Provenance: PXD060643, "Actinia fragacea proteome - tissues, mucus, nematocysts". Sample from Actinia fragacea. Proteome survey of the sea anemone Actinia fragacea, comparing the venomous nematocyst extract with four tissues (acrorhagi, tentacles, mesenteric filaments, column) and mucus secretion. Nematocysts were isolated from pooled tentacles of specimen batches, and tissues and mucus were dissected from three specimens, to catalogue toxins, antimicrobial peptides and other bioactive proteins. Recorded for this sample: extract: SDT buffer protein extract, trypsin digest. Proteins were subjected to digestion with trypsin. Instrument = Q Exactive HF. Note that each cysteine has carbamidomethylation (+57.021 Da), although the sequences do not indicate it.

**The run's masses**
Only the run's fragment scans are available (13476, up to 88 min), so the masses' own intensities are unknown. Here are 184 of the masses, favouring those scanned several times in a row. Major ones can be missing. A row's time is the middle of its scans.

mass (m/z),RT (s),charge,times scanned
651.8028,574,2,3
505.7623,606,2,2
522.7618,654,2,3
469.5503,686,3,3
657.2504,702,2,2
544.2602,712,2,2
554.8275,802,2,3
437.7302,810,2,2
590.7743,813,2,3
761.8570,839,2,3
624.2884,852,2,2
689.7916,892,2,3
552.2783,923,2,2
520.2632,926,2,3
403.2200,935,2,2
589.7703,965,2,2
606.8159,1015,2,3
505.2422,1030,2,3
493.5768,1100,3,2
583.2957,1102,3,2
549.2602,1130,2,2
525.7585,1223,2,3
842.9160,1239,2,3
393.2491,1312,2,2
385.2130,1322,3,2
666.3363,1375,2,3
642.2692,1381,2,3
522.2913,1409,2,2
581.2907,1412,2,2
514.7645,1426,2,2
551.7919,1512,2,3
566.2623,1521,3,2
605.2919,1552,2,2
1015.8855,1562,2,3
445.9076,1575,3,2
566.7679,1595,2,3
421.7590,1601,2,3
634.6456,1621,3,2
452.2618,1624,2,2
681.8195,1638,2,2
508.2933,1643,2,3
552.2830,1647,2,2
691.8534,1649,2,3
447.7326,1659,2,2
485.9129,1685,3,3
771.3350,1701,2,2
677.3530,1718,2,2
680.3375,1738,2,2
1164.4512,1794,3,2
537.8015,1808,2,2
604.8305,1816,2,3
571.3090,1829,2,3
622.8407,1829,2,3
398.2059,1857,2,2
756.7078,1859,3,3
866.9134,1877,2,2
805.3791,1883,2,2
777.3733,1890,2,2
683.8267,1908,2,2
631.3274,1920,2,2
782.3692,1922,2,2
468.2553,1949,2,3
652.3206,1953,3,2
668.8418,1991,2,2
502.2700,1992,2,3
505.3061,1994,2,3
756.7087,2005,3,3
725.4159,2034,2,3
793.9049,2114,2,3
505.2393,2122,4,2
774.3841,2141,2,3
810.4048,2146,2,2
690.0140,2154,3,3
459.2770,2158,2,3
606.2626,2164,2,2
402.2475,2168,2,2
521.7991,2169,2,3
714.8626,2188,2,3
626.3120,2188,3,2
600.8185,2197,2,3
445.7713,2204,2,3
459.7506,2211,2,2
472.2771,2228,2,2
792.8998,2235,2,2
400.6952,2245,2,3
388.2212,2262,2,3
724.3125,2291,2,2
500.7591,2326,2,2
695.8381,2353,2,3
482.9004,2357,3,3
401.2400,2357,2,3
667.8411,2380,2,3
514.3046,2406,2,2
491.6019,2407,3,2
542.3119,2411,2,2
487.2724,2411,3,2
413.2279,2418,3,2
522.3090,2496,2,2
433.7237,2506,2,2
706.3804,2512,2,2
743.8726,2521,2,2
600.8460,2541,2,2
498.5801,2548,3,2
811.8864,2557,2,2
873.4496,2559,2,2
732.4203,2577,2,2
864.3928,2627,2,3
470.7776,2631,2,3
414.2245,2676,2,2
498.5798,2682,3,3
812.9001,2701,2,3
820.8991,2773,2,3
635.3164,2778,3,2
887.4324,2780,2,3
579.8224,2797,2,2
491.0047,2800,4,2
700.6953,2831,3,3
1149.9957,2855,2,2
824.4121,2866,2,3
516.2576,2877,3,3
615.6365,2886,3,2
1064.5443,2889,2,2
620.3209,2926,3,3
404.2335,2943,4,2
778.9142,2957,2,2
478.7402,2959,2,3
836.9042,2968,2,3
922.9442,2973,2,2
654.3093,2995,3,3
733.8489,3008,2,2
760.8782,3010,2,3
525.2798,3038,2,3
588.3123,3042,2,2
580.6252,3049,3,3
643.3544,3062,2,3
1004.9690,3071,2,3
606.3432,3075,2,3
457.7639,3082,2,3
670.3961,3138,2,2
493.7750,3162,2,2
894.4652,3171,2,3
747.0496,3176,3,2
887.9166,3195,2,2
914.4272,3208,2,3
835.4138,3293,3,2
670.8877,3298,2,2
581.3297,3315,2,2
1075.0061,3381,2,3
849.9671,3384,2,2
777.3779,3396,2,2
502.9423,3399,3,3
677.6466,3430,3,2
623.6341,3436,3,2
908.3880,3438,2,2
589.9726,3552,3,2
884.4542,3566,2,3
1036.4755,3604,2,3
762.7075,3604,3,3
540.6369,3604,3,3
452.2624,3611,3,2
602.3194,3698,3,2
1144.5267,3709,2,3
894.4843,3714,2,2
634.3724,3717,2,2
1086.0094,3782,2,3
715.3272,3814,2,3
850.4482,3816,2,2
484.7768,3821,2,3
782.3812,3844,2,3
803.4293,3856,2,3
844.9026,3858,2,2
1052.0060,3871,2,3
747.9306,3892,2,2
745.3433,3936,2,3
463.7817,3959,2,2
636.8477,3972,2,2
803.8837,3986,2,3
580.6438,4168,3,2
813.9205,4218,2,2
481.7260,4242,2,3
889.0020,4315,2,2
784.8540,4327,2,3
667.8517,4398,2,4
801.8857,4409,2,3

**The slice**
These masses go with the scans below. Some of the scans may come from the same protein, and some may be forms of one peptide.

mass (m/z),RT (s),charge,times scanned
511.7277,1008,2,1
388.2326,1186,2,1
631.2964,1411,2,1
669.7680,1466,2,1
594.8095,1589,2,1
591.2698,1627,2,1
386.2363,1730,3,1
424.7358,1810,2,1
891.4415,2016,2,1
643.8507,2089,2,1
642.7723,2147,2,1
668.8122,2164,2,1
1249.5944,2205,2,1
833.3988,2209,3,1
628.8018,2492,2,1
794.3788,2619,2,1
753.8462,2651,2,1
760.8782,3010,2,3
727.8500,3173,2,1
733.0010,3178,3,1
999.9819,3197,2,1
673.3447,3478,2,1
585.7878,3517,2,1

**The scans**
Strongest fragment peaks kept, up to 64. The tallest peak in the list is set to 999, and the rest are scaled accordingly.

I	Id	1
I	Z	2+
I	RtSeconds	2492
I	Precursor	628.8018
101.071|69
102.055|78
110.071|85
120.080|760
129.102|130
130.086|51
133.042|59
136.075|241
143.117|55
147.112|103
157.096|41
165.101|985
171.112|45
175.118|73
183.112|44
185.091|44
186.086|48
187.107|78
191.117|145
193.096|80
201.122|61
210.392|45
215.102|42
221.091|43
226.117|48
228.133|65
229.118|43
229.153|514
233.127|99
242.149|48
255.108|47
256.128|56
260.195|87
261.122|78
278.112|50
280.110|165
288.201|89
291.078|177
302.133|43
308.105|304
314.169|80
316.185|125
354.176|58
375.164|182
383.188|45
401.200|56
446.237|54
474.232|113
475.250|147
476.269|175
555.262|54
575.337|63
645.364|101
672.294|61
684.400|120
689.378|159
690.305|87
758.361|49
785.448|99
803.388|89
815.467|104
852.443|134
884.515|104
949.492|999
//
Proposed sequence: FCPYNVSELK (almost certain, 99%)
Source protein: Uncharacterized protein LOC116290938 (LOC116290938, A0A6P8HMQ5, Actinia tenebrosa)
Labelled peaks: {"102.055": "imm E", "120.080": "imm F", "129.102": "y1-H2O", "130.086": "y1-NH3", "133.042": "imm C(cam)", "136.075": "imm Y", "147.112": "y1", "187.107": "int(VS)", "233.127": "int(PY-CO)", "260.195": "y2", "261.122": "int(PY)", "278.112": "int(YN)", "280.110": "a2", "308.105": "b2", "375.164": "int(PYN)", "474.232": "int(PYNV)", "475.250": "y8(2+)", "476.269": "y4", "555.262": "y9(2+)", "575.337": "y5", "689.378": "y6", "690.305": "int(PYNVSE)", "852.443": "y7", "949.492": "y8"}

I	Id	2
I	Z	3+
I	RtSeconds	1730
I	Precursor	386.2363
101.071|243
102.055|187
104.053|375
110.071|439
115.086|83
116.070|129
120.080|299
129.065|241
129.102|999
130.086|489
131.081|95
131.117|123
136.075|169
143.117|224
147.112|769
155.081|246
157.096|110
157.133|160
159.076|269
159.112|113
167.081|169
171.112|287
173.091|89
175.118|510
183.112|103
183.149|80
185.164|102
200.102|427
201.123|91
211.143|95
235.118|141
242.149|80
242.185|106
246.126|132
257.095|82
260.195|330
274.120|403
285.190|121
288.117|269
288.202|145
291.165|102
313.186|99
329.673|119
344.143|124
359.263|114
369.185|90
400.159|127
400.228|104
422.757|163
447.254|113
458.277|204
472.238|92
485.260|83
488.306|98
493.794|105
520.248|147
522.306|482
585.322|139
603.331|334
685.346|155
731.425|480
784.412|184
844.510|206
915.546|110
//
Proposed sequence: LGAALKDEVLK (almost certain, 99%)
Source protein: Small ribosomal subunit protein uS5 (LOC116291172, A0A6P8HCJ6, Actinia tenebrosa)
Labelled peaks: {"102.055": "imm E", "129.102": "y1-H2O", "130.086": "y1-NH3", "143.117": "a2", "147.112": "y1", "171.112": "b2", "200.102": "int(GAA)", "242.149": "b3", "242.185": "y2-H2O", "260.195": "y2", "285.190": "a4", "313.186": "b4", "344.143": "int(DEV)", "359.263": "y3", "422.757": "y7(2+)", "458.277": "y8(2+)", "472.238": "int(KDEV)", "488.306": "y4", "493.794": "y9(2+)", "522.306": "y10(2+)", "585.322": "y5-H2O", "603.331": "y5", "731.425": "y6", "844.510": "y7", "915.546": "y8"}

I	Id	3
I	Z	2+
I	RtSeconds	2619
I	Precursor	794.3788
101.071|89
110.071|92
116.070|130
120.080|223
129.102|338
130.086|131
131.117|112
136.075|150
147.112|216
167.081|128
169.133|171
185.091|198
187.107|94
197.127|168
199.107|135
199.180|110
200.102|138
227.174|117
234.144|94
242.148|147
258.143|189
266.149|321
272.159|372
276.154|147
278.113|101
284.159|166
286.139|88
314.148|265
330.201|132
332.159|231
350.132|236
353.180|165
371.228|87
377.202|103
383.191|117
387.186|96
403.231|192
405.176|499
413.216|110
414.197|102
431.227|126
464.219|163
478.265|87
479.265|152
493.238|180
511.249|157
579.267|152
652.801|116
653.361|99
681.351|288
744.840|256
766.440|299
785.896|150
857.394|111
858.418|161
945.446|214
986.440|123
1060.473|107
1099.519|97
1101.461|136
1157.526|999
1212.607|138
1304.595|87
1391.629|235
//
Proposed sequence: VPSFPDSPNEIEEK (almost certain, 99%)
Source protein: Protein phosphatase 1 regulatory subunit 12B (LOC116303719, A0A6P8IQ19, Actinia tenebrosa)
Labelled peaks: {"120.080": "imm F", "129.102": "y1-H2O", "130.086": "y1-NH3", "147.112": "y1", "167.081": "int(PS-H2O)", "169.133": "a2", "185.091": "int(PS)", "197.127": "b2", "258.143": "y2-H2O", "266.149": "b3-H2O", "276.154": "y2", "284.159": "b3", "314.148": "int(PSF-H2O)", "332.159": "int(PSF)", "387.186": "y3-H2O", "403.231": "a4", "413.216": "b4-H2O", "431.227": "b4", "464.219": "y8-H2O(2+)", "579.267": "y10(2+)", "652.801": "y11(2+)", "744.840": "y13(2+)", "858.418": "y7", "945.446": "y8", "1060.473": "y9", "1157.526": "y10", "1304.595": "y11", "1391.629": "y12"}

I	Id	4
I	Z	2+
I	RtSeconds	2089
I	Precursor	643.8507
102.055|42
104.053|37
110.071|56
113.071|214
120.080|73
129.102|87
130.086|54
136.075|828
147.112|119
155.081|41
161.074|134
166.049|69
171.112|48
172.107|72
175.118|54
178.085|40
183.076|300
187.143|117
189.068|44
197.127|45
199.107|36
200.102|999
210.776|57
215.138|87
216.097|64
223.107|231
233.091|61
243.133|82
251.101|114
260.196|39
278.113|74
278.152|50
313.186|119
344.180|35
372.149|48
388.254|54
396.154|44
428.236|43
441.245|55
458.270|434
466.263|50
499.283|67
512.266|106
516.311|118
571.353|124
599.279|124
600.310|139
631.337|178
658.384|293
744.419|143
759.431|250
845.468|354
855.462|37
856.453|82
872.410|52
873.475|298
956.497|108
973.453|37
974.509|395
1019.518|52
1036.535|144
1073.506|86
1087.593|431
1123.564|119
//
Proposed sequence: AQIETLDQQLK (almost certain, 99%)
Source protein: Sorting nexin-2 (LOC116297462, A0A6P8IA27, Actinia tenebrosa)
Labelled peaks: {"102.055": "imm E", "129.102": "y1-H2O", "130.086": "y1-NH3", "147.112": "y1", "172.107": "a2", "183.076": "b2-NH3", "187.143": "int(TL-CO)", "197.127": "int(TL-H2O)", "200.102": "b2", "215.138": "int(TL)", "243.133": "int(IE)", "260.196": "y2", "313.186": "b3", "344.180": "int(IET)", "372.149": "int(DQQ)", "388.254": "y3", "499.283": "y4-NH3", "516.311": "y4", "631.337": "y5", "744.419": "y6", "845.468": "y7", "956.497": "y8-H2O", "974.509": "y8", "1087.593": "y9", "1123.564": "b10-NH3"}

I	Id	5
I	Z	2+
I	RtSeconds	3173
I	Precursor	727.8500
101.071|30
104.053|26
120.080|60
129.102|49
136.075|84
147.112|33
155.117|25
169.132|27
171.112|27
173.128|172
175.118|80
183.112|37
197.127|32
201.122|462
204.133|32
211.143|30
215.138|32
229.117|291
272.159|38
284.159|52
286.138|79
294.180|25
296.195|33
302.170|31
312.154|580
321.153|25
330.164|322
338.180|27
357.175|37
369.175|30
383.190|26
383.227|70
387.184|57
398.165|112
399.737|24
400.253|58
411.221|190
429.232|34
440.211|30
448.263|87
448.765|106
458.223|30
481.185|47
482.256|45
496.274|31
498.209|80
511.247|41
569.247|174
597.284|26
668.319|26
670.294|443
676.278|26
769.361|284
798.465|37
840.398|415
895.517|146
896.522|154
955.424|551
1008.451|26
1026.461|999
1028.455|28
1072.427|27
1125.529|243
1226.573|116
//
Proposed sequence: DLTVADAVTACYR (almost certain, 99%)
Source protein: 60S ribosomal protein L18a (LOC116301669, A0A6P8IIP3, Actinia tenebrosa)
Labelled peaks: {"136.075": "imm Y", "171.112": "int(VA)", "175.118": "y1", "197.127": "int(LT-H2O)", "201.122": "a2", "215.138": "int(LT)", "229.117": "b2", "272.159": "int(TVA)", "286.138": "int(VAD)", "302.170": "a3", "312.154": "b3-H2O", "321.153": "y2-NH3", "330.164": "b3", "338.180": "y2", "357.175": "int(VADA)", "387.184": "int(TVAD)", "411.221": "b4-H2O", "429.232": "b4", "481.185": "y3-NH3", "482.256": "b5-H2O", "498.209": "y3", "569.247": "y4", "597.284": "b6-H2O", "668.319": "b7-H2O", "670.294": "y5", "769.361": "y6", "840.398": "y7", "955.424": "y8", "1008.451": "y9-H2O", "1026.461": "y9", "1125.529": "y10", "1226.573": "y11"}
Looks chimeric with: ESANCIPGNEIVPPVTTPVGK [z=3] - y1 147.112, y2 204.133, y4 400.253, y8 798.465, y9 895.517, b10 1072.427

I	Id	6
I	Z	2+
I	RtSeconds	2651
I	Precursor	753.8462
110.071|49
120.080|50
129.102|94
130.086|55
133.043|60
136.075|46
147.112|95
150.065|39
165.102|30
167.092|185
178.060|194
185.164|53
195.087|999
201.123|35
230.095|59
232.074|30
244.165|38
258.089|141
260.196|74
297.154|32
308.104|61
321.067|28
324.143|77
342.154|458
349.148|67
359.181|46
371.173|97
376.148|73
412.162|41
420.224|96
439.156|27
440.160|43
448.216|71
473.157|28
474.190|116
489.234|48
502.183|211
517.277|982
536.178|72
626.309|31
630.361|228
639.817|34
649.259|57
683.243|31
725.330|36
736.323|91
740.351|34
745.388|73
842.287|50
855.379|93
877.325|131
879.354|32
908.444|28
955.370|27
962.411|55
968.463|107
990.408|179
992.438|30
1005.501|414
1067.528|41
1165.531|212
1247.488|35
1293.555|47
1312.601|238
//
Proposed sequence: GHFCPYDIPCLK (almost certain, 99%)
Source protein: Uncharacterized protein LOC116290938 (LOC116290938, A0A6P8HMQ5, Actinia tenebrosa)
Labelled peaks: {"110.071": "imm H", "120.080": "imm F", "129.102": "y1-H2O", "130.086": "y1-NH3", "133.043": "imm C(cam)", "136.075": "imm Y", "147.112": "y1", "167.092": "a2", "195.087": "b2", "230.095": "int(CP-CO)", "258.089": "int(CP)", "260.196": "y2", "308.104": "int(FC)", "324.143": "b3-H2O", "342.154": "b3", "371.173": "int(IPC)", "376.148": "int(PYD)", "420.224": "y3", "474.190": "a4", "489.234": "int(PYDI)", "502.183": "b4", "517.277": "y4", "536.178": "int(CPYD)", "630.361": "y5", "725.330": "y11(2+)", "745.388": "y6", "877.325": "b7", "908.444": "y7", "962.411": "a8", "990.408": "b8", "1005.501": "y8", "1165.531": "y9", "1247.488": "b10", "1312.601": "y10"}

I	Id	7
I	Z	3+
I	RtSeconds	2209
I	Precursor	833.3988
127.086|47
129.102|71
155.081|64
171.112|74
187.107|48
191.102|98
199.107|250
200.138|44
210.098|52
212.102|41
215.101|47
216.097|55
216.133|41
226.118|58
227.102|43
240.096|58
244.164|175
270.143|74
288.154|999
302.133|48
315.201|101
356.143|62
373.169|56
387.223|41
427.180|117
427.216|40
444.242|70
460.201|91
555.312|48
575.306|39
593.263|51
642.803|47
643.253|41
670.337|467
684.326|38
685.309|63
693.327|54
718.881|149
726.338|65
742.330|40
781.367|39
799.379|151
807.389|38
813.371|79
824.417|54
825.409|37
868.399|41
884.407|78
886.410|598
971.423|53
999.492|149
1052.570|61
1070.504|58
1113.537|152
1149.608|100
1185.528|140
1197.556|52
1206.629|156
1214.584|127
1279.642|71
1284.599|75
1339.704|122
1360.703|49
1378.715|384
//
Proposed sequence: SKDEPQGAASVDVTNLSEPEEAPK (almost certain, 99%)
Source protein: Sorting nexin-2 (LOC116297462, A0A6P8IA27, Actinia tenebrosa)
Labelled peaks: {"129.102": "y1-H2O", "187.107": "int(SV)", "199.107": "b2-NH3", "215.101": "int(VD)", "216.097": "int(TN)", "216.133": "b2", "226.118": "int(PQ)", "227.102": "int(EP)", "244.164": "y2", "302.133": "int(SVD)", "315.201": "y3", "356.143": "int(EPE)", "373.169": "int(KDE)", "427.180": "int(PEEA)", "427.216": "y4-NH3", "444.242": "y4", "460.201": "b4", "642.803": "b13(2+)", "670.337": "y6", "684.326": "b14-H2O(2+)", "685.309": "b6", "693.327": "b14(2+)", "742.330": "b7", "781.367": "y7-H2O", "799.379": "y7", "813.371": "b8", "868.399": "y8-H2O", "884.407": "b9", "886.410": "y8", "999.492": "y9", "1070.504": "b11", "1113.537": "y10", "1185.528": "b12", "1197.556": "y11-NH3", "1214.584": "y11", "1284.599": "b13"}

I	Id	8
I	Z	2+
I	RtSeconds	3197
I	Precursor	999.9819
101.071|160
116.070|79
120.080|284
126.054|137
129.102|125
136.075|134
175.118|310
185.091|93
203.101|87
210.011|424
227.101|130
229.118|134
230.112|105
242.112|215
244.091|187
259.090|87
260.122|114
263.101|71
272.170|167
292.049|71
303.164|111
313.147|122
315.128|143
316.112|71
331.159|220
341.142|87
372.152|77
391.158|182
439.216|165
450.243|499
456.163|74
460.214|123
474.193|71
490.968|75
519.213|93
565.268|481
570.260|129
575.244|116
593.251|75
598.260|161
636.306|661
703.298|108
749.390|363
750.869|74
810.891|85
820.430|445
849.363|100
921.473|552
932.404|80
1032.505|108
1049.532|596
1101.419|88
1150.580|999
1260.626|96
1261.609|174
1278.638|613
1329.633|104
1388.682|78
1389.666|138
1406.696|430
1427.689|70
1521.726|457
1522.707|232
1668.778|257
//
Proposed sequence: TTGAFDQQTQTALADFQR (almost certain, 99%)
Source protein: Uncharacterized protein LOC116302981 (LOC116302981, A0A6P8IPI9, Actinia tenebrosa)
Labelled peaks: {"101.071": "imm Q", "120.080": "imm F", "175.118": "y1", "185.091": "b2-H2O", "203.101": "b2", "230.112": "int(QT)", "242.112": "b3-H2O", "244.091": "int(DQ)", "260.122": "b3", "263.101": "int(FD)", "303.164": "a4", "313.147": "b4-H2O", "331.159": "b4", "372.152": "int(DQQ)", "391.158": "int(FDQ)", "450.243": "y3", "460.214": "b5-H2O", "519.213": "int(FDQQ)", "565.268": "y4", "575.244": "b6-H2O", "593.251": "b6", "636.306": "y5", "703.298": "b7-H2O", "749.390": "y6", "820.430": "y7", "849.363": "b8", "921.473": "y8", "932.404": "b9-H2O", "1032.505": "y9-NH3", "1049.532": "y9", "1150.580": "y10", "1260.626": "y11-H2O", "1261.609": "y11-NH3", "1278.638": "y11", "1388.682": "y12-H2O", "1389.666": "y12-NH3", "1406.696": "y12", "1521.726": "y13", "1668.778": "y14"}

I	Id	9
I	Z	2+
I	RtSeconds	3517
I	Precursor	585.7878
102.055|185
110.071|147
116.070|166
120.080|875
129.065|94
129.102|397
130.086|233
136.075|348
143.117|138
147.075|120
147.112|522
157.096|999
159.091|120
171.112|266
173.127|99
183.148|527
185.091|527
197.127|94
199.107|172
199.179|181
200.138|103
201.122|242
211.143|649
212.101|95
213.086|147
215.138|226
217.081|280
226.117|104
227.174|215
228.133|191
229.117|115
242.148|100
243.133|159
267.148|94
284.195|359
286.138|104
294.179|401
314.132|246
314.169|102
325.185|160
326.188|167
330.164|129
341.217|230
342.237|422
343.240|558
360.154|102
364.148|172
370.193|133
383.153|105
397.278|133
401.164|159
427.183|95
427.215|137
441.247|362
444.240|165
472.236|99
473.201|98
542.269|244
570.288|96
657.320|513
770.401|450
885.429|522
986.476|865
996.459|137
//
Proposed sequence: SPTDLSEFFK (almost certain, 99%)
Source protein: Tripeptidyl-peptidase 1 (LOC116287345, A0A6P8HB33, Actinia tenebrosa)
Labelled peaks: {"102.055": "imm E", "120.080": "imm F", "129.102": "y1-H2O", "130.086": "y1-NH3", "147.112": "y1", "157.096": "a2", "171.112": "int(PT-CO)", "173.127": "int(LS-CO)", "185.091": "b2", "199.107": "int(PT)", "201.122": "int(LS)", "217.081": "int(TD)", "229.117": "int(DL)", "286.138": "b3", "294.179": "y2", "314.132": "int(PTD)", "330.164": "int(TDL)", "364.148": "int(SEF)", "383.153": "b4-H2O", "401.164": "b4", "427.215": "int(PTDL)", "441.247": "y3", "542.269": "y9(2+)", "570.288": "y4", "657.320": "y5", "770.401": "y6", "885.429": "y7", "986.476": "y8"}

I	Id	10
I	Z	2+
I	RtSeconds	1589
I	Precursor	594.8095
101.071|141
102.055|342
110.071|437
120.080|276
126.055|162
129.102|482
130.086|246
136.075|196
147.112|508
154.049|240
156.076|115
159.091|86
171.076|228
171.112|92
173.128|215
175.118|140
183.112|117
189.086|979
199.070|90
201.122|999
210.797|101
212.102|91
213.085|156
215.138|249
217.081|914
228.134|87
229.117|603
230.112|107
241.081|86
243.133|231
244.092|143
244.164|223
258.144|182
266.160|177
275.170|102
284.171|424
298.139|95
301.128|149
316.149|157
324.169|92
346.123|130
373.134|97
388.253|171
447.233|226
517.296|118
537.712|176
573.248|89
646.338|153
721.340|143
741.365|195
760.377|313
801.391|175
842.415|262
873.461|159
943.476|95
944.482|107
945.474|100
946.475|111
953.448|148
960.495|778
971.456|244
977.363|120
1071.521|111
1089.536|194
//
Proposed sequence: VESLNEELQK (almost certain, 99%)
Source protein: Optineurin-like isoform X1 (LOC116301237, A0A6P8IH05, Actinia tenebrosa)
Labelled peaks: {"101.071": "imm Q", "102.055": "imm E", "129.102": "y1-H2O", "130.086": "y1-NH3", "147.112": "y1", "201.122": "a2", "229.117": "b2", "258.144": "y2-NH3", "275.170": "y2", "298.139": "b3-H2O", "316.149": "b3", "373.134": "int(NEE)", "388.253": "y3", "517.296": "y4", "646.338": "y5", "760.377": "y6", "873.461": "y7", "943.476": "y8-NH3", "944.482": "y8-NH3 iso1", "960.495": "y8", "1071.521": "y9-H2O", "1089.536": "y9"}

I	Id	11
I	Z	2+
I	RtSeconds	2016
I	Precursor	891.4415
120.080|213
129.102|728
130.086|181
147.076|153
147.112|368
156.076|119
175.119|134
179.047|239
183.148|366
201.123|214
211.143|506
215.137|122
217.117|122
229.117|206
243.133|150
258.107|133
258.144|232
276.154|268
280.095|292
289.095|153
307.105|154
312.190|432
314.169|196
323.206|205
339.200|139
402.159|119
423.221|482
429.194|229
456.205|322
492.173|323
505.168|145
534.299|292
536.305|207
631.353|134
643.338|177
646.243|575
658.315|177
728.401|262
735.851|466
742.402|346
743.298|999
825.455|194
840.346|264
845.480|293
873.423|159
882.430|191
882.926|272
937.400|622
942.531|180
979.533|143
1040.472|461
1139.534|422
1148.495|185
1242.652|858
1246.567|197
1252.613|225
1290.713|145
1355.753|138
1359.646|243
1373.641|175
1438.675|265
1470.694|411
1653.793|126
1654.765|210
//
Proposed sequence: KSQGEIVSCQEIFEK (almost certain, 99%)
Source protein: 60S ribosomal protein L18a (LOC116301669, A0A6P8IIP3, Actinia tenebrosa)
Labelled peaks: {"120.080": "imm F", "129.102": "y1-H2O", "130.086": "y1-NH3", "147.112": "y1", "258.144": "y2-H2O", "276.154": "y2", "402.159": "int(SQGE)", "423.221": "y3", "505.168": "int(SCQE)", "536.305": "y4", "643.338": "b6", "742.402": "b7", "882.430": "precursor-H2O(2+)", "882.926": "precursor-NH3(2+)", "1040.472": "y8", "1139.534": "y9", "1246.567": "b11", "1252.613": "y10", "1359.646": "b12", "1438.675": "y12"}

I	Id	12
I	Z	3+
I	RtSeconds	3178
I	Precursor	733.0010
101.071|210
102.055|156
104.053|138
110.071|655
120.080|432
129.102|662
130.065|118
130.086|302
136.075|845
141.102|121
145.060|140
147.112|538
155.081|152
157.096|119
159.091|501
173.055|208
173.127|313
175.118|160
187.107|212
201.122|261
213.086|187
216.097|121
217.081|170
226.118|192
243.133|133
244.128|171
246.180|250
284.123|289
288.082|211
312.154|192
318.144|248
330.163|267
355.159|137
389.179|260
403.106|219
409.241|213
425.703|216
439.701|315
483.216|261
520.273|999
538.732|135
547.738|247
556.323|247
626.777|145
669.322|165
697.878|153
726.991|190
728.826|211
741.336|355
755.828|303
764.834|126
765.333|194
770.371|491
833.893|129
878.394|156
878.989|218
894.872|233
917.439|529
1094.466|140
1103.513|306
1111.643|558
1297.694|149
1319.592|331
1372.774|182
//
Proposed sequence: DGDDKPIHSEWFTMEYVK (almost certain, 99%)
Source protein: Uncharacterized protein LOC116290938 (LOC116290938, A0A6P8HMQ5, Actinia tenebrosa)
Labelled peaks: {"102.055": "imm E", "104.053": "imm M", "110.071": "imm H", "120.080": "imm F", "129.102": "y1-H2O", "130.086": "y1-NH3", "136.075": "imm Y", "145.060": "a2", "147.112": "y1", "159.091": "imm W", "173.055": "b2", "217.081": "int(SE)", "244.128": "int(DK)", "246.180": "y2", "288.082": "b3", "403.106": "b4", "409.241": "y3", "439.701": "b8(2+)", "483.216": "b9(2+)", "520.273": "y4-H2O", "538.732": "b10-H2O(2+)", "547.738": "b10(2+)", "669.322": "y5", "726.991": "precursor-H2O(3+)", "728.826": "y11(2+)", "741.336": "b7", "755.828": "b13-H2O(2+)", "764.834": "b13(2+)", "765.333": "b13(2+) iso1", "770.371": "y6", "833.893": "y13(2+)", "878.394": "b8", "894.872": "b15(2+)", "917.439": "y7", "1094.466": "b10", "1103.513": "y8", "1319.592": "y10"}

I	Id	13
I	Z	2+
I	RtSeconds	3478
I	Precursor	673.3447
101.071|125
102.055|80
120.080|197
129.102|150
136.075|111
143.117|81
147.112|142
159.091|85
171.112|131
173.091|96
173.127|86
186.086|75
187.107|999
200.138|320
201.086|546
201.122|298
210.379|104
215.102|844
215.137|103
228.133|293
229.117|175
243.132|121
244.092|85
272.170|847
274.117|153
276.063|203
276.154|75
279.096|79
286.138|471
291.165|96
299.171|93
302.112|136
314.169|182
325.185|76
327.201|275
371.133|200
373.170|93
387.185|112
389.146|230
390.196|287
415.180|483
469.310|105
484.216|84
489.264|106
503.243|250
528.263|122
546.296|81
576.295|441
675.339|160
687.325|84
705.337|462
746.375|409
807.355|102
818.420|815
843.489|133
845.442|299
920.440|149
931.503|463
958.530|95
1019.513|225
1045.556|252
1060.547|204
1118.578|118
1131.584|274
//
Proposed sequence: DVAEIIESVNEK (almost certain, 99%)
Source protein: Metalloendopeptidase (LOC116288656, A0A6P8H7W8, Actinia tenebrosa)
Labelled peaks: {"102.055": "imm E", "129.102": "y1-H2O", "143.117": "int(VA-CO)", "147.112": "y1", "171.112": "int(VA)", "173.091": "int(AE-CO)", "187.107": "a2", "201.086": "int(AE)", "215.102": "b2", "215.137": "int(EI-CO)", "243.132": "int(EI)", "244.092": "int(NE)", "276.154": "y2", "286.138": "b3", "314.169": "int(AEI)", "373.170": "y3-NH3", "387.185": "a4", "390.196": "y3", "415.180": "b4", "489.264": "y4", "528.263": "b5", "576.295": "y5", "687.325": "y6-H2O", "705.337": "y6", "818.420": "y7", "931.503": "y8", "1060.547": "y9", "1131.584": "y10"}

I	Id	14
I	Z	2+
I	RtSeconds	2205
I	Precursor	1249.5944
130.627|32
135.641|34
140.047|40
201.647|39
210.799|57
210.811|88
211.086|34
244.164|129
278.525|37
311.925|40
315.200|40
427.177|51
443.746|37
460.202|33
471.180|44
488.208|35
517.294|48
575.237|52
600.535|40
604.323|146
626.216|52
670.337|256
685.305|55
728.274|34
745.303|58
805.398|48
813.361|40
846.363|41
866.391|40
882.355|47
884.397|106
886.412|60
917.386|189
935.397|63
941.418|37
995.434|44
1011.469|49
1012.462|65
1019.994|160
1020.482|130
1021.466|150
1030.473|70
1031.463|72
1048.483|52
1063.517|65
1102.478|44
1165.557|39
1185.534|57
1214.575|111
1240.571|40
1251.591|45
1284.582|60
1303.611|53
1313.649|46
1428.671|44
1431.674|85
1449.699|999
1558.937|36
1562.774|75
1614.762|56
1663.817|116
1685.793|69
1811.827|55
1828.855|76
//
Same neutral mass as scan 7, in a different charge state and at about the same time. The peaks in common include scan 7's b9, b12, b13, y2, y3, y6, y8 and y11.
Proposed sequence: SKDEPQGAASVDVTNLSEPEEAPK (highly likely, 90%)
Source protein: Sorting nexin-2 (LOC116297462, A0A6P8IA27, Actinia tenebrosa)
Labelled peaks: {"244.164": "y2", "315.200": "y3", "427.177": "int(PEEA)", "460.202": "b4", "670.337": "y6", "685.305": "b6", "813.361": "b8", "866.391": "b9-H2O", "884.397": "b9", "886.412": "y8", "1011.469": "y20-NH3(2+)", "1019.994": "y20(2+)", "1185.534": "b12", "1214.575": "y11", "1240.571": "precursor-H2O(2+)", "1284.582": "b13", "1313.649": "y12", "1428.671": "y13", "1614.762": "y15", "1685.793": "y16", "1811.827": "b18-NH3", "1828.855": "b18"}

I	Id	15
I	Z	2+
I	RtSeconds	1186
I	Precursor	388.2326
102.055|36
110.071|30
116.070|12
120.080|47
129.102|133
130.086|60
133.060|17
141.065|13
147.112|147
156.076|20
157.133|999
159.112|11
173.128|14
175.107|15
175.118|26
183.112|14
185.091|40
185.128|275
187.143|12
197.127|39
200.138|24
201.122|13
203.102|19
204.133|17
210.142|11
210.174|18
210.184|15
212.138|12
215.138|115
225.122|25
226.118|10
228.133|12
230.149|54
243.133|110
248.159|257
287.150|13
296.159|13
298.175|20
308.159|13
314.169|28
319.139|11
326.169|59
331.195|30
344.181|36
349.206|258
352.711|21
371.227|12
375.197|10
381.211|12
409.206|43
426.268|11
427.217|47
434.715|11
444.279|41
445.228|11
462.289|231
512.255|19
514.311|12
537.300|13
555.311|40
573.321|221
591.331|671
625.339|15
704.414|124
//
Proposed sequence: ALELTTK (almost certain, 99%)
Source protein: Uncharacterized protein LOC116290938 (LOC116290938, A0A6P8HMQ5, Actinia tenebrosa)
Labelled peaks: {"102.055": "imm E", "129.102": "y1-H2O", "130.086": "y1-NH3", "147.112": "y1", "157.133": "a2", "175.107": "int(TT-CO)", "185.091": "int(TT-H2O)", "185.128": "b2", "187.143": "int(LT-CO)", "197.127": "int(LT-H2O)", "203.102": "int(TT)", "215.138": "int(LT)", "225.122": "int(LE-H2O)", "230.149": "y2-H2O", "243.133": "int(LE)", "248.159": "y2", "296.159": "b3-H2O", "314.169": "b3", "326.169": "int(ELT-H2O)", "331.195": "y3-H2O", "344.181": "int(ELT)", "349.206": "y3", "352.711": "y6(2+)", "444.279": "y4-H2O", "445.228": "int(ELTT)", "462.289": "y4", "573.321": "y5-H2O", "591.331": "y5", "704.414": "y6"}

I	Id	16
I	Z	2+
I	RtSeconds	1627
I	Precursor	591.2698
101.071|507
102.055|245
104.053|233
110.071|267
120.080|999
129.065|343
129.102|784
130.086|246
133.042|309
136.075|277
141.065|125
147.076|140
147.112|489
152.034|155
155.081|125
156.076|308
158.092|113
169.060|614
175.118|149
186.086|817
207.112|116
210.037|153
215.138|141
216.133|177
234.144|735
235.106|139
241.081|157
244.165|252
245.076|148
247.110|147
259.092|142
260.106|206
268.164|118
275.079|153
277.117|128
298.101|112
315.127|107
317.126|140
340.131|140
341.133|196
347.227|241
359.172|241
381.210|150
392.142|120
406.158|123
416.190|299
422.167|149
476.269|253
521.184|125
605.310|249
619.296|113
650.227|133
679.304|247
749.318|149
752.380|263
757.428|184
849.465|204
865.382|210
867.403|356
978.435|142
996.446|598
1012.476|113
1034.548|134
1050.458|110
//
Proposed sequence: GQEDFEEISK (almost certain, 99%)
Source protein: Sorting nexin-2 (LOC116297462, A0A6P8IA27, Actinia tenebrosa)
Labelled peaks: {"101.071": "imm Q", "102.055": "imm E", "120.080": "imm F", "129.102": "y1-H2O", "130.086": "y1-NH3", "147.112": "y1", "158.092": "a2", "169.060": "b2-NH3", "186.086": "b2", "216.133": "y2-H2O", "234.144": "y2", "241.081": "int(EE-H2O)", "245.076": "int(ED)", "259.092": "int(EE)", "277.117": "int(FE)", "298.101": "b3-NH3", "315.127": "b3", "347.227": "y3", "392.142": "int(EDF)", "406.158": "int(FEE)", "476.269": "y4", "521.184": "int(EDFE)", "605.310": "y5", "752.380": "y6", "867.403": "y7", "978.435": "y8-H2O", "996.446": "y8"}

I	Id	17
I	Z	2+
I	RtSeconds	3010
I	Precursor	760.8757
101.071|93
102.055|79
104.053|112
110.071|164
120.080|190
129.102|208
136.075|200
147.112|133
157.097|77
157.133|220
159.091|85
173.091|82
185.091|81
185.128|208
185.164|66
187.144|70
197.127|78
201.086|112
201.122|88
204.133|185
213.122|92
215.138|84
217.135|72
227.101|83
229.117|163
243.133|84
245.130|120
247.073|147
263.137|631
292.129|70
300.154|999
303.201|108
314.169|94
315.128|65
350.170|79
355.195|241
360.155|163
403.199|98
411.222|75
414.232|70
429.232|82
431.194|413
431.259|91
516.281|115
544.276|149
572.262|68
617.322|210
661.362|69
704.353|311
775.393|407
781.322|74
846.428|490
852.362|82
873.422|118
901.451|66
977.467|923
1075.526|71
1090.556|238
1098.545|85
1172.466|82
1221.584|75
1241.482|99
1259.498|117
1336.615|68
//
Proposed sequence: ALDMIMAASGEQVGK (almost certain, 99%)
Source protein: Uncharacterized protein LOC116290938 (LOC116290938, A0A6P8HMQ5, Actinia tenebrosa)
Labelled peaks: {"101.071": "imm Q", "102.055": "imm E", "104.053": "imm M", "129.102": "y1-H2O", "147.112": "y1", "157.097": "int(VG)", "157.133": "a2", "185.128": "b2", "201.122": "int(LD-CO)", "204.133": "y2", "217.135": "int(MI-CO)", "229.117": "int(LD)", "245.130": "int(MI)", "247.073": "int(DM)", "300.154": "b3", "303.201": "y3", "315.128": "int(GEQ)", "360.155": "int(LDM)", "403.199": "a4", "414.232": "y4-NH3", "431.194": "b4", "431.259": "y4", "516.281": "a5", "544.276": "b5", "617.322": "y6", "704.353": "y7", "775.393": "y8", "846.428": "y9", "977.467": "y10", "1090.556": "y11", "1221.584": "y12", "1336.615": "y13"}

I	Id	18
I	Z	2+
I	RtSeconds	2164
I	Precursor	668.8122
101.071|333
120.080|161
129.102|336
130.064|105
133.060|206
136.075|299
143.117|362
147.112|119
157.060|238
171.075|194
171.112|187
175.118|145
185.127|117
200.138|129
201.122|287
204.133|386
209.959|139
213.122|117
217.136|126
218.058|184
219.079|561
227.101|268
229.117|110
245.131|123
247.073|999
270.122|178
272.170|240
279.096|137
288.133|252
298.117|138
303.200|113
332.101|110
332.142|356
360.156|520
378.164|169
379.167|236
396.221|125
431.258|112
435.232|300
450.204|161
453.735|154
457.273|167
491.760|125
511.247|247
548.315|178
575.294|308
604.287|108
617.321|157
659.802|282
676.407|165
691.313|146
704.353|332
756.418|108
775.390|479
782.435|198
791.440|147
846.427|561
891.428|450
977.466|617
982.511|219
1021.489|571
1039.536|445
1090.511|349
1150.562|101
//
Compared with scan 17, this peptide measures about 184.13 Da lighter. The peaks in common include that scan's y2, y3, y4, y6, y7, y8, y9 and y10. Moved by the same mass: scan 17's b4 to 247.073 (b2 here), b5 to 360.156 (b3 here).
Proposed sequence: DMIMAASGEQVGK (almost certain, 99%)
Source protein: Uncharacterized protein LOC116290938 (LOC116290938, A0A6P8HMQ5, Actinia tenebrosa)
Labelled peaks: {"101.071": "imm Q", "129.102": "y1-H2O", "147.112": "y1", "204.133": "y2", "219.079": "a2", "247.073": "b2", "303.200": "y3", "360.156": "b3", "431.258": "y4", "617.321": "y6", "659.802": "precursor-H2O(2+)", "704.353": "y7", "775.390": "y8", "846.427": "y9", "977.466": "y10"}

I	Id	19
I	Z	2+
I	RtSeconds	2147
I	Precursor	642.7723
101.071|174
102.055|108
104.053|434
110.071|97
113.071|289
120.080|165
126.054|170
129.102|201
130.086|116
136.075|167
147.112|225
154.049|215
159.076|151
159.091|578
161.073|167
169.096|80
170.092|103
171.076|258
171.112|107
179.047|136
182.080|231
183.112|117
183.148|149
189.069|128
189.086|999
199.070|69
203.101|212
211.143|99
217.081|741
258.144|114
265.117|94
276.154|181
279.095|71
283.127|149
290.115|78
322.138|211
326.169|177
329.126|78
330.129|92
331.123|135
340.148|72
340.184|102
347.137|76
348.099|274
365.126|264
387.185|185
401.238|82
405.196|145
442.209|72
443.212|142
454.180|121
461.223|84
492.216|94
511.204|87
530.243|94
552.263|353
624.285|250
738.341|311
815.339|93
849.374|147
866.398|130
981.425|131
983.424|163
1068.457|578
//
Proposed sequence: SESDQWFEEK (almost certain, 99%)
Source protein: Sorting nexin-2 (LOC116297462, A0A6P8IA27, Actinia tenebrosa)
Labelled peaks: {"101.071": "imm Q", "102.055": "imm E", "120.080": "imm F", "129.102": "y1-H2O", "130.086": "y1-NH3", "147.112": "y1", "159.091": "imm W", "189.086": "a2", "199.070": "b2-H2O", "217.081": "b2", "258.144": "y2-H2O", "276.154": "y2", "331.123": "int(SDQ)", "387.185": "y3-H2O", "405.196": "y3", "552.263": "y4", "738.341": "y5", "849.374": "y6-NH3", "866.398": "y6", "981.425": "y7", "1068.457": "y8"}

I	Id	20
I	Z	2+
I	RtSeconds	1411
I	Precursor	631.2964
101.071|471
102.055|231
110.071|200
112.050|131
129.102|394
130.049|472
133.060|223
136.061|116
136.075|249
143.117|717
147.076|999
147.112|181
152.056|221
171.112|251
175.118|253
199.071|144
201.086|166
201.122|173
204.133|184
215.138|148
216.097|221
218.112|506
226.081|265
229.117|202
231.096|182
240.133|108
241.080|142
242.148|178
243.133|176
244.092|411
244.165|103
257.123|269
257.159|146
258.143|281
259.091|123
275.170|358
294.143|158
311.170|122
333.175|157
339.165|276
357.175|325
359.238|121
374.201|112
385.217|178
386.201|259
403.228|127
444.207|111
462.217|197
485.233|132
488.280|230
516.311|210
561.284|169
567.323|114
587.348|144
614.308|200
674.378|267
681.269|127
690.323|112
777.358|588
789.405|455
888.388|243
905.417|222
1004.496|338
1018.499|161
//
Proposed sequence: ENLQSEVEEGK (almost certain, 99%)
Source protein: Optineurin-like isoform X1 (LOC116301237, A0A6P8IH05, Actinia tenebrosa)
Labelled peaks: {"101.071": "imm Q", "102.055": "a1", "129.102": "y1-H2O", "147.112": "y1", "204.133": "y2", "216.097": "a2", "226.081": "b2-H2O", "244.092": "b2", "333.175": "y3", "339.165": "b3-H2O", "357.175": "b3", "444.207": "y4-H2O", "462.217": "y4", "485.233": "b4", "561.284": "y5", "690.323": "y6", "777.358": "y7", "888.388": "y8-NH3", "905.417": "y8", "1018.499": "y9"}

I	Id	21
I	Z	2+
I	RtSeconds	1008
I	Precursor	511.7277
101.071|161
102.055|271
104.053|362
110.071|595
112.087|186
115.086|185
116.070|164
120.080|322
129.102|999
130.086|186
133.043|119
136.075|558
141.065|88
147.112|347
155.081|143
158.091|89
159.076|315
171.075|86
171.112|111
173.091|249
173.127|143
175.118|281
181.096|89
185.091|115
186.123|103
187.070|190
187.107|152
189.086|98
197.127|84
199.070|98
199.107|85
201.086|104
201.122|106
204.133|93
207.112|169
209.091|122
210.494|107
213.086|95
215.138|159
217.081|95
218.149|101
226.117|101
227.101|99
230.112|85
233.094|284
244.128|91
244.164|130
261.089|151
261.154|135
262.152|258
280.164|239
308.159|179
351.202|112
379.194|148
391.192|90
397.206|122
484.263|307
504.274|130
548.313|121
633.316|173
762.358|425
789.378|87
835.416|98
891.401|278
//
Proposed sequence: MEEELESR (almost certain, 99%)
Source protein: Optineurin-like isoform X1 (LOC116301237, A0A6P8IH05, Actinia tenebrosa)
Labelled peaks: {"102.055": "imm E", "104.053": "imm M", "112.087": "imm R-NH3", "158.091": "y1-NH3", "175.118": "y1", "233.094": "a2", "244.128": "y4-NH3(2+)", "261.089": "b2", "262.152": "y2", "308.159": "y5-H2O(2+)", "391.192": "y3", "504.274": "y4", "633.316": "y5", "762.358": "y6", "891.401": "y7"}

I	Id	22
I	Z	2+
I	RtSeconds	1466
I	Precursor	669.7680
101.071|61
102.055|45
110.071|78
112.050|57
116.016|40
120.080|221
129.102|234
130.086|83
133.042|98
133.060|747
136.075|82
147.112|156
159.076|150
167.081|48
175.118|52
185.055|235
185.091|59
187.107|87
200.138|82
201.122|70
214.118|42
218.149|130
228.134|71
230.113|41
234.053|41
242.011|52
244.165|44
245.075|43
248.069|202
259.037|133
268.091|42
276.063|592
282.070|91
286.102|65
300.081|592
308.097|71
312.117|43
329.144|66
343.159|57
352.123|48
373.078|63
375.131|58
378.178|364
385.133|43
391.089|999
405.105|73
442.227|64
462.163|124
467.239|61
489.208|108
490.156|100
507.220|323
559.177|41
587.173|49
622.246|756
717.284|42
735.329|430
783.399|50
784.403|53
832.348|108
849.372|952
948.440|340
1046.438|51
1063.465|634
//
Proposed sequence: DCDVNIDECAK (almost certain, 99%)
Source protein: Fibropellin-1-like isoform X1 (LOC116303155, A0A6P8IN81, Actinia tenebrosa)
Labelled peaks: {"102.055": "imm E", "129.102": "y1-H2O", "130.086": "y1-NH3", "133.042": "imm C(cam)", "147.112": "y1", "200.138": "y2-H2O", "201.122": "y2-NH3", "214.118": "int(VN)", "218.149": "y2", "228.134": "int(NI)", "245.075": "int(DE)", "248.069": "a2", "276.063": "b2", "329.144": "int(DVN)", "343.159": "int(NID)", "373.078": "b3-H2O", "375.131": "int(CDV)", "378.178": "y3", "391.089": "b3", "405.105": "int(DEC)", "442.227": "int(DVNI)", "462.163": "a4", "489.208": "y4-H2O", "490.156": "b4", "507.220": "y4", "587.173": "b5-NH3", "622.246": "y5", "717.284": "b6", "735.329": "y6", "832.348": "y7-NH3", "849.372": "y7", "948.440": "y8", "1046.438": "y9-NH3", "1063.465": "y9"}

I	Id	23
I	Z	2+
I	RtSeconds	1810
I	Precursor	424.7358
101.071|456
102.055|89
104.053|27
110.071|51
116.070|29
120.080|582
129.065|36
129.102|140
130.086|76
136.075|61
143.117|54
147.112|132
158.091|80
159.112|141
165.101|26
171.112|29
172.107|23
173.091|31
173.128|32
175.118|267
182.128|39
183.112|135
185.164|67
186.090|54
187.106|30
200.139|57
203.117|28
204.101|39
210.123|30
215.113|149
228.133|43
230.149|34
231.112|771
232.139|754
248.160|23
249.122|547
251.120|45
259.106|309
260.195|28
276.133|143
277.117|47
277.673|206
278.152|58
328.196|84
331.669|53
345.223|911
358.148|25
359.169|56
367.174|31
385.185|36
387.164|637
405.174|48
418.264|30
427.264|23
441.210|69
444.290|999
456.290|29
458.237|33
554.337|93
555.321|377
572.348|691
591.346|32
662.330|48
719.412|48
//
Proposed sequence: EFQVIGR (almost certain, 99%)
Source protein: 60S ribosomal protein L18a (LOC116301669, A0A6P8IIP3, Actinia tenebrosa)
Labelled peaks: {"101.071": "imm Q", "102.055": "a1", "120.080": "imm F", "143.117": "int(IG-CO)", "158.091": "y1-NH3", "171.112": "int(IG)", "175.118": "y1", "200.139": "int(QV-CO)", "215.113": "y2-NH3", "228.133": "int(QV)", "232.139": "y2", "249.122": "a2", "259.106": "b2-H2O", "276.133": "int(FQ)", "277.117": "b2", "328.196": "y3-NH3", "345.223": "y3", "387.164": "b3-H2O", "405.174": "b3", "427.264": "y4-NH3", "444.290": "y4", "555.321": "y5-NH3", "572.348": "y5", "719.412": "y6"}

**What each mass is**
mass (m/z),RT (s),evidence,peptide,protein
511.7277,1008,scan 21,MEEELESR,Optineurin-like isoform X1 (A0A6P8IH05)
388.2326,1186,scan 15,ALELTTK,Uncharacterized protein LOC116290938 (A0A6P8HMQ5)
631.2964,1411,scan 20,ENLQSEVEEGK,Optineurin-like isoform X1 (A0A6P8IH05)
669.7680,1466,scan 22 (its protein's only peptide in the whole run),DCDVNIDECAK,Fibropellin-1-like isoform X1 (A0A6P8IN81) (rests on one peptide)
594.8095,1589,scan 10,VESLNEELQK,Optineurin-like isoform X1 (A0A6P8IH05)
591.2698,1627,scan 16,GQEDFEEISK,Sorting nexin-2 (A0A6P8IA27)
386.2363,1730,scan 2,LGAALKDEVLK,Small ribosomal subunit protein uS5 (A0A6P8HCJ6)
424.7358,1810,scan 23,EFQVIGR,60S ribosomal protein L18a (A0A6P8IIP3)
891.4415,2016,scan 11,KSQGEIVSCQEIFEK,60S ribosomal protein L18a (A0A6P8IIP3)
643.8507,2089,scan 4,AQIETLDQQLK,Sorting nexin-2 (A0A6P8IA27)
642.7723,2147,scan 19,SESDQWFEEK,Sorting nexin-2 (A0A6P8IA27)
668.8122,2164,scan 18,DMIMAASGEQVGK,Uncharacterized protein LOC116290938 (A0A6P8HMQ5)
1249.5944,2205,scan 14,SKDEPQGAASVDVTNLSEPEEAPK,Sorting nexin-2 (A0A6P8IA27)
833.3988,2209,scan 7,SKDEPQGAASVDVTNLSEPEEAPK,Sorting nexin-2 (A0A6P8IA27)
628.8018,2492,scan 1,FCPYNVSELK,Uncharacterized protein LOC116290938 (A0A6P8HMQ5)
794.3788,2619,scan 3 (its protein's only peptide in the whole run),VPSFPDSPNEIEEK,Protein phosphatase 1 regulatory subunit 12B (A0A6P8IQ19) (rests on one peptide)
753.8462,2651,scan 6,GHFCPYDIPCLK,Uncharacterized protein LOC116290938 (A0A6P8HMQ5)
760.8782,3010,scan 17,ALDMIMAASGEQVGK,Uncharacterized protein LOC116290938 (A0A6P8HMQ5)
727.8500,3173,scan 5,DLTVADAVTACYR,60S ribosomal protein L18a (A0A6P8IIP3)
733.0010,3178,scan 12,DGDDKPIHSEWFTMEYVK,Uncharacterized protein LOC116290938 (A0A6P8HMQ5)
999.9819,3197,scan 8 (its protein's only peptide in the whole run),TTGAFDQQTQTALADFQR,Uncharacterized protein LOC116302981 (A0A6P8IPI9) (rests on one peptide)
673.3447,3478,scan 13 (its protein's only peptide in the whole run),DVAEIIESVNEK,Metalloendopeptidase (A0A6P8H7W8) (rests on one peptide)
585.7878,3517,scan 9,SPTDLSEFFK,Tripeptidyl-peptidase 1 (A0A6P8HB33)

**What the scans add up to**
- Scans 1, 6, 12, 15, 17 and 18: 6 peptides of Uncharacterized protein LOC116290938 (LOC116290938, A0A6P8HMQ5, Actinia tenebrosa). These scans cover residues 193-199, 249-260, 304-318, 334-351 and 362-371 of its 676 residues.
- Scans 4, 7, 14, 16 and 19: 4 peptides of Sorting nexin-2 (LOC116297462, A0A6P8IA27, Actinia tenebrosa). These scans cover residues 68-91, 274-283, 285-295 and 434-443 of its 493 residues.
- Scans 5, 11 and 23: 3 peptides of 60S ribosomal protein L18a (LOC116301669, A0A6P8IIP3, Actinia tenebrosa). These scans cover residues 9-15, 56-70 and 99-111 of its 176 residues.
- Scans 10, 20 and 21: 3 peptides of Optineurin-like isoform X1 (LOC116301237, A0A6P8IH05, Actinia tenebrosa). These scans cover residues 320-329, 452-459 and 489-499 of its 873 residues.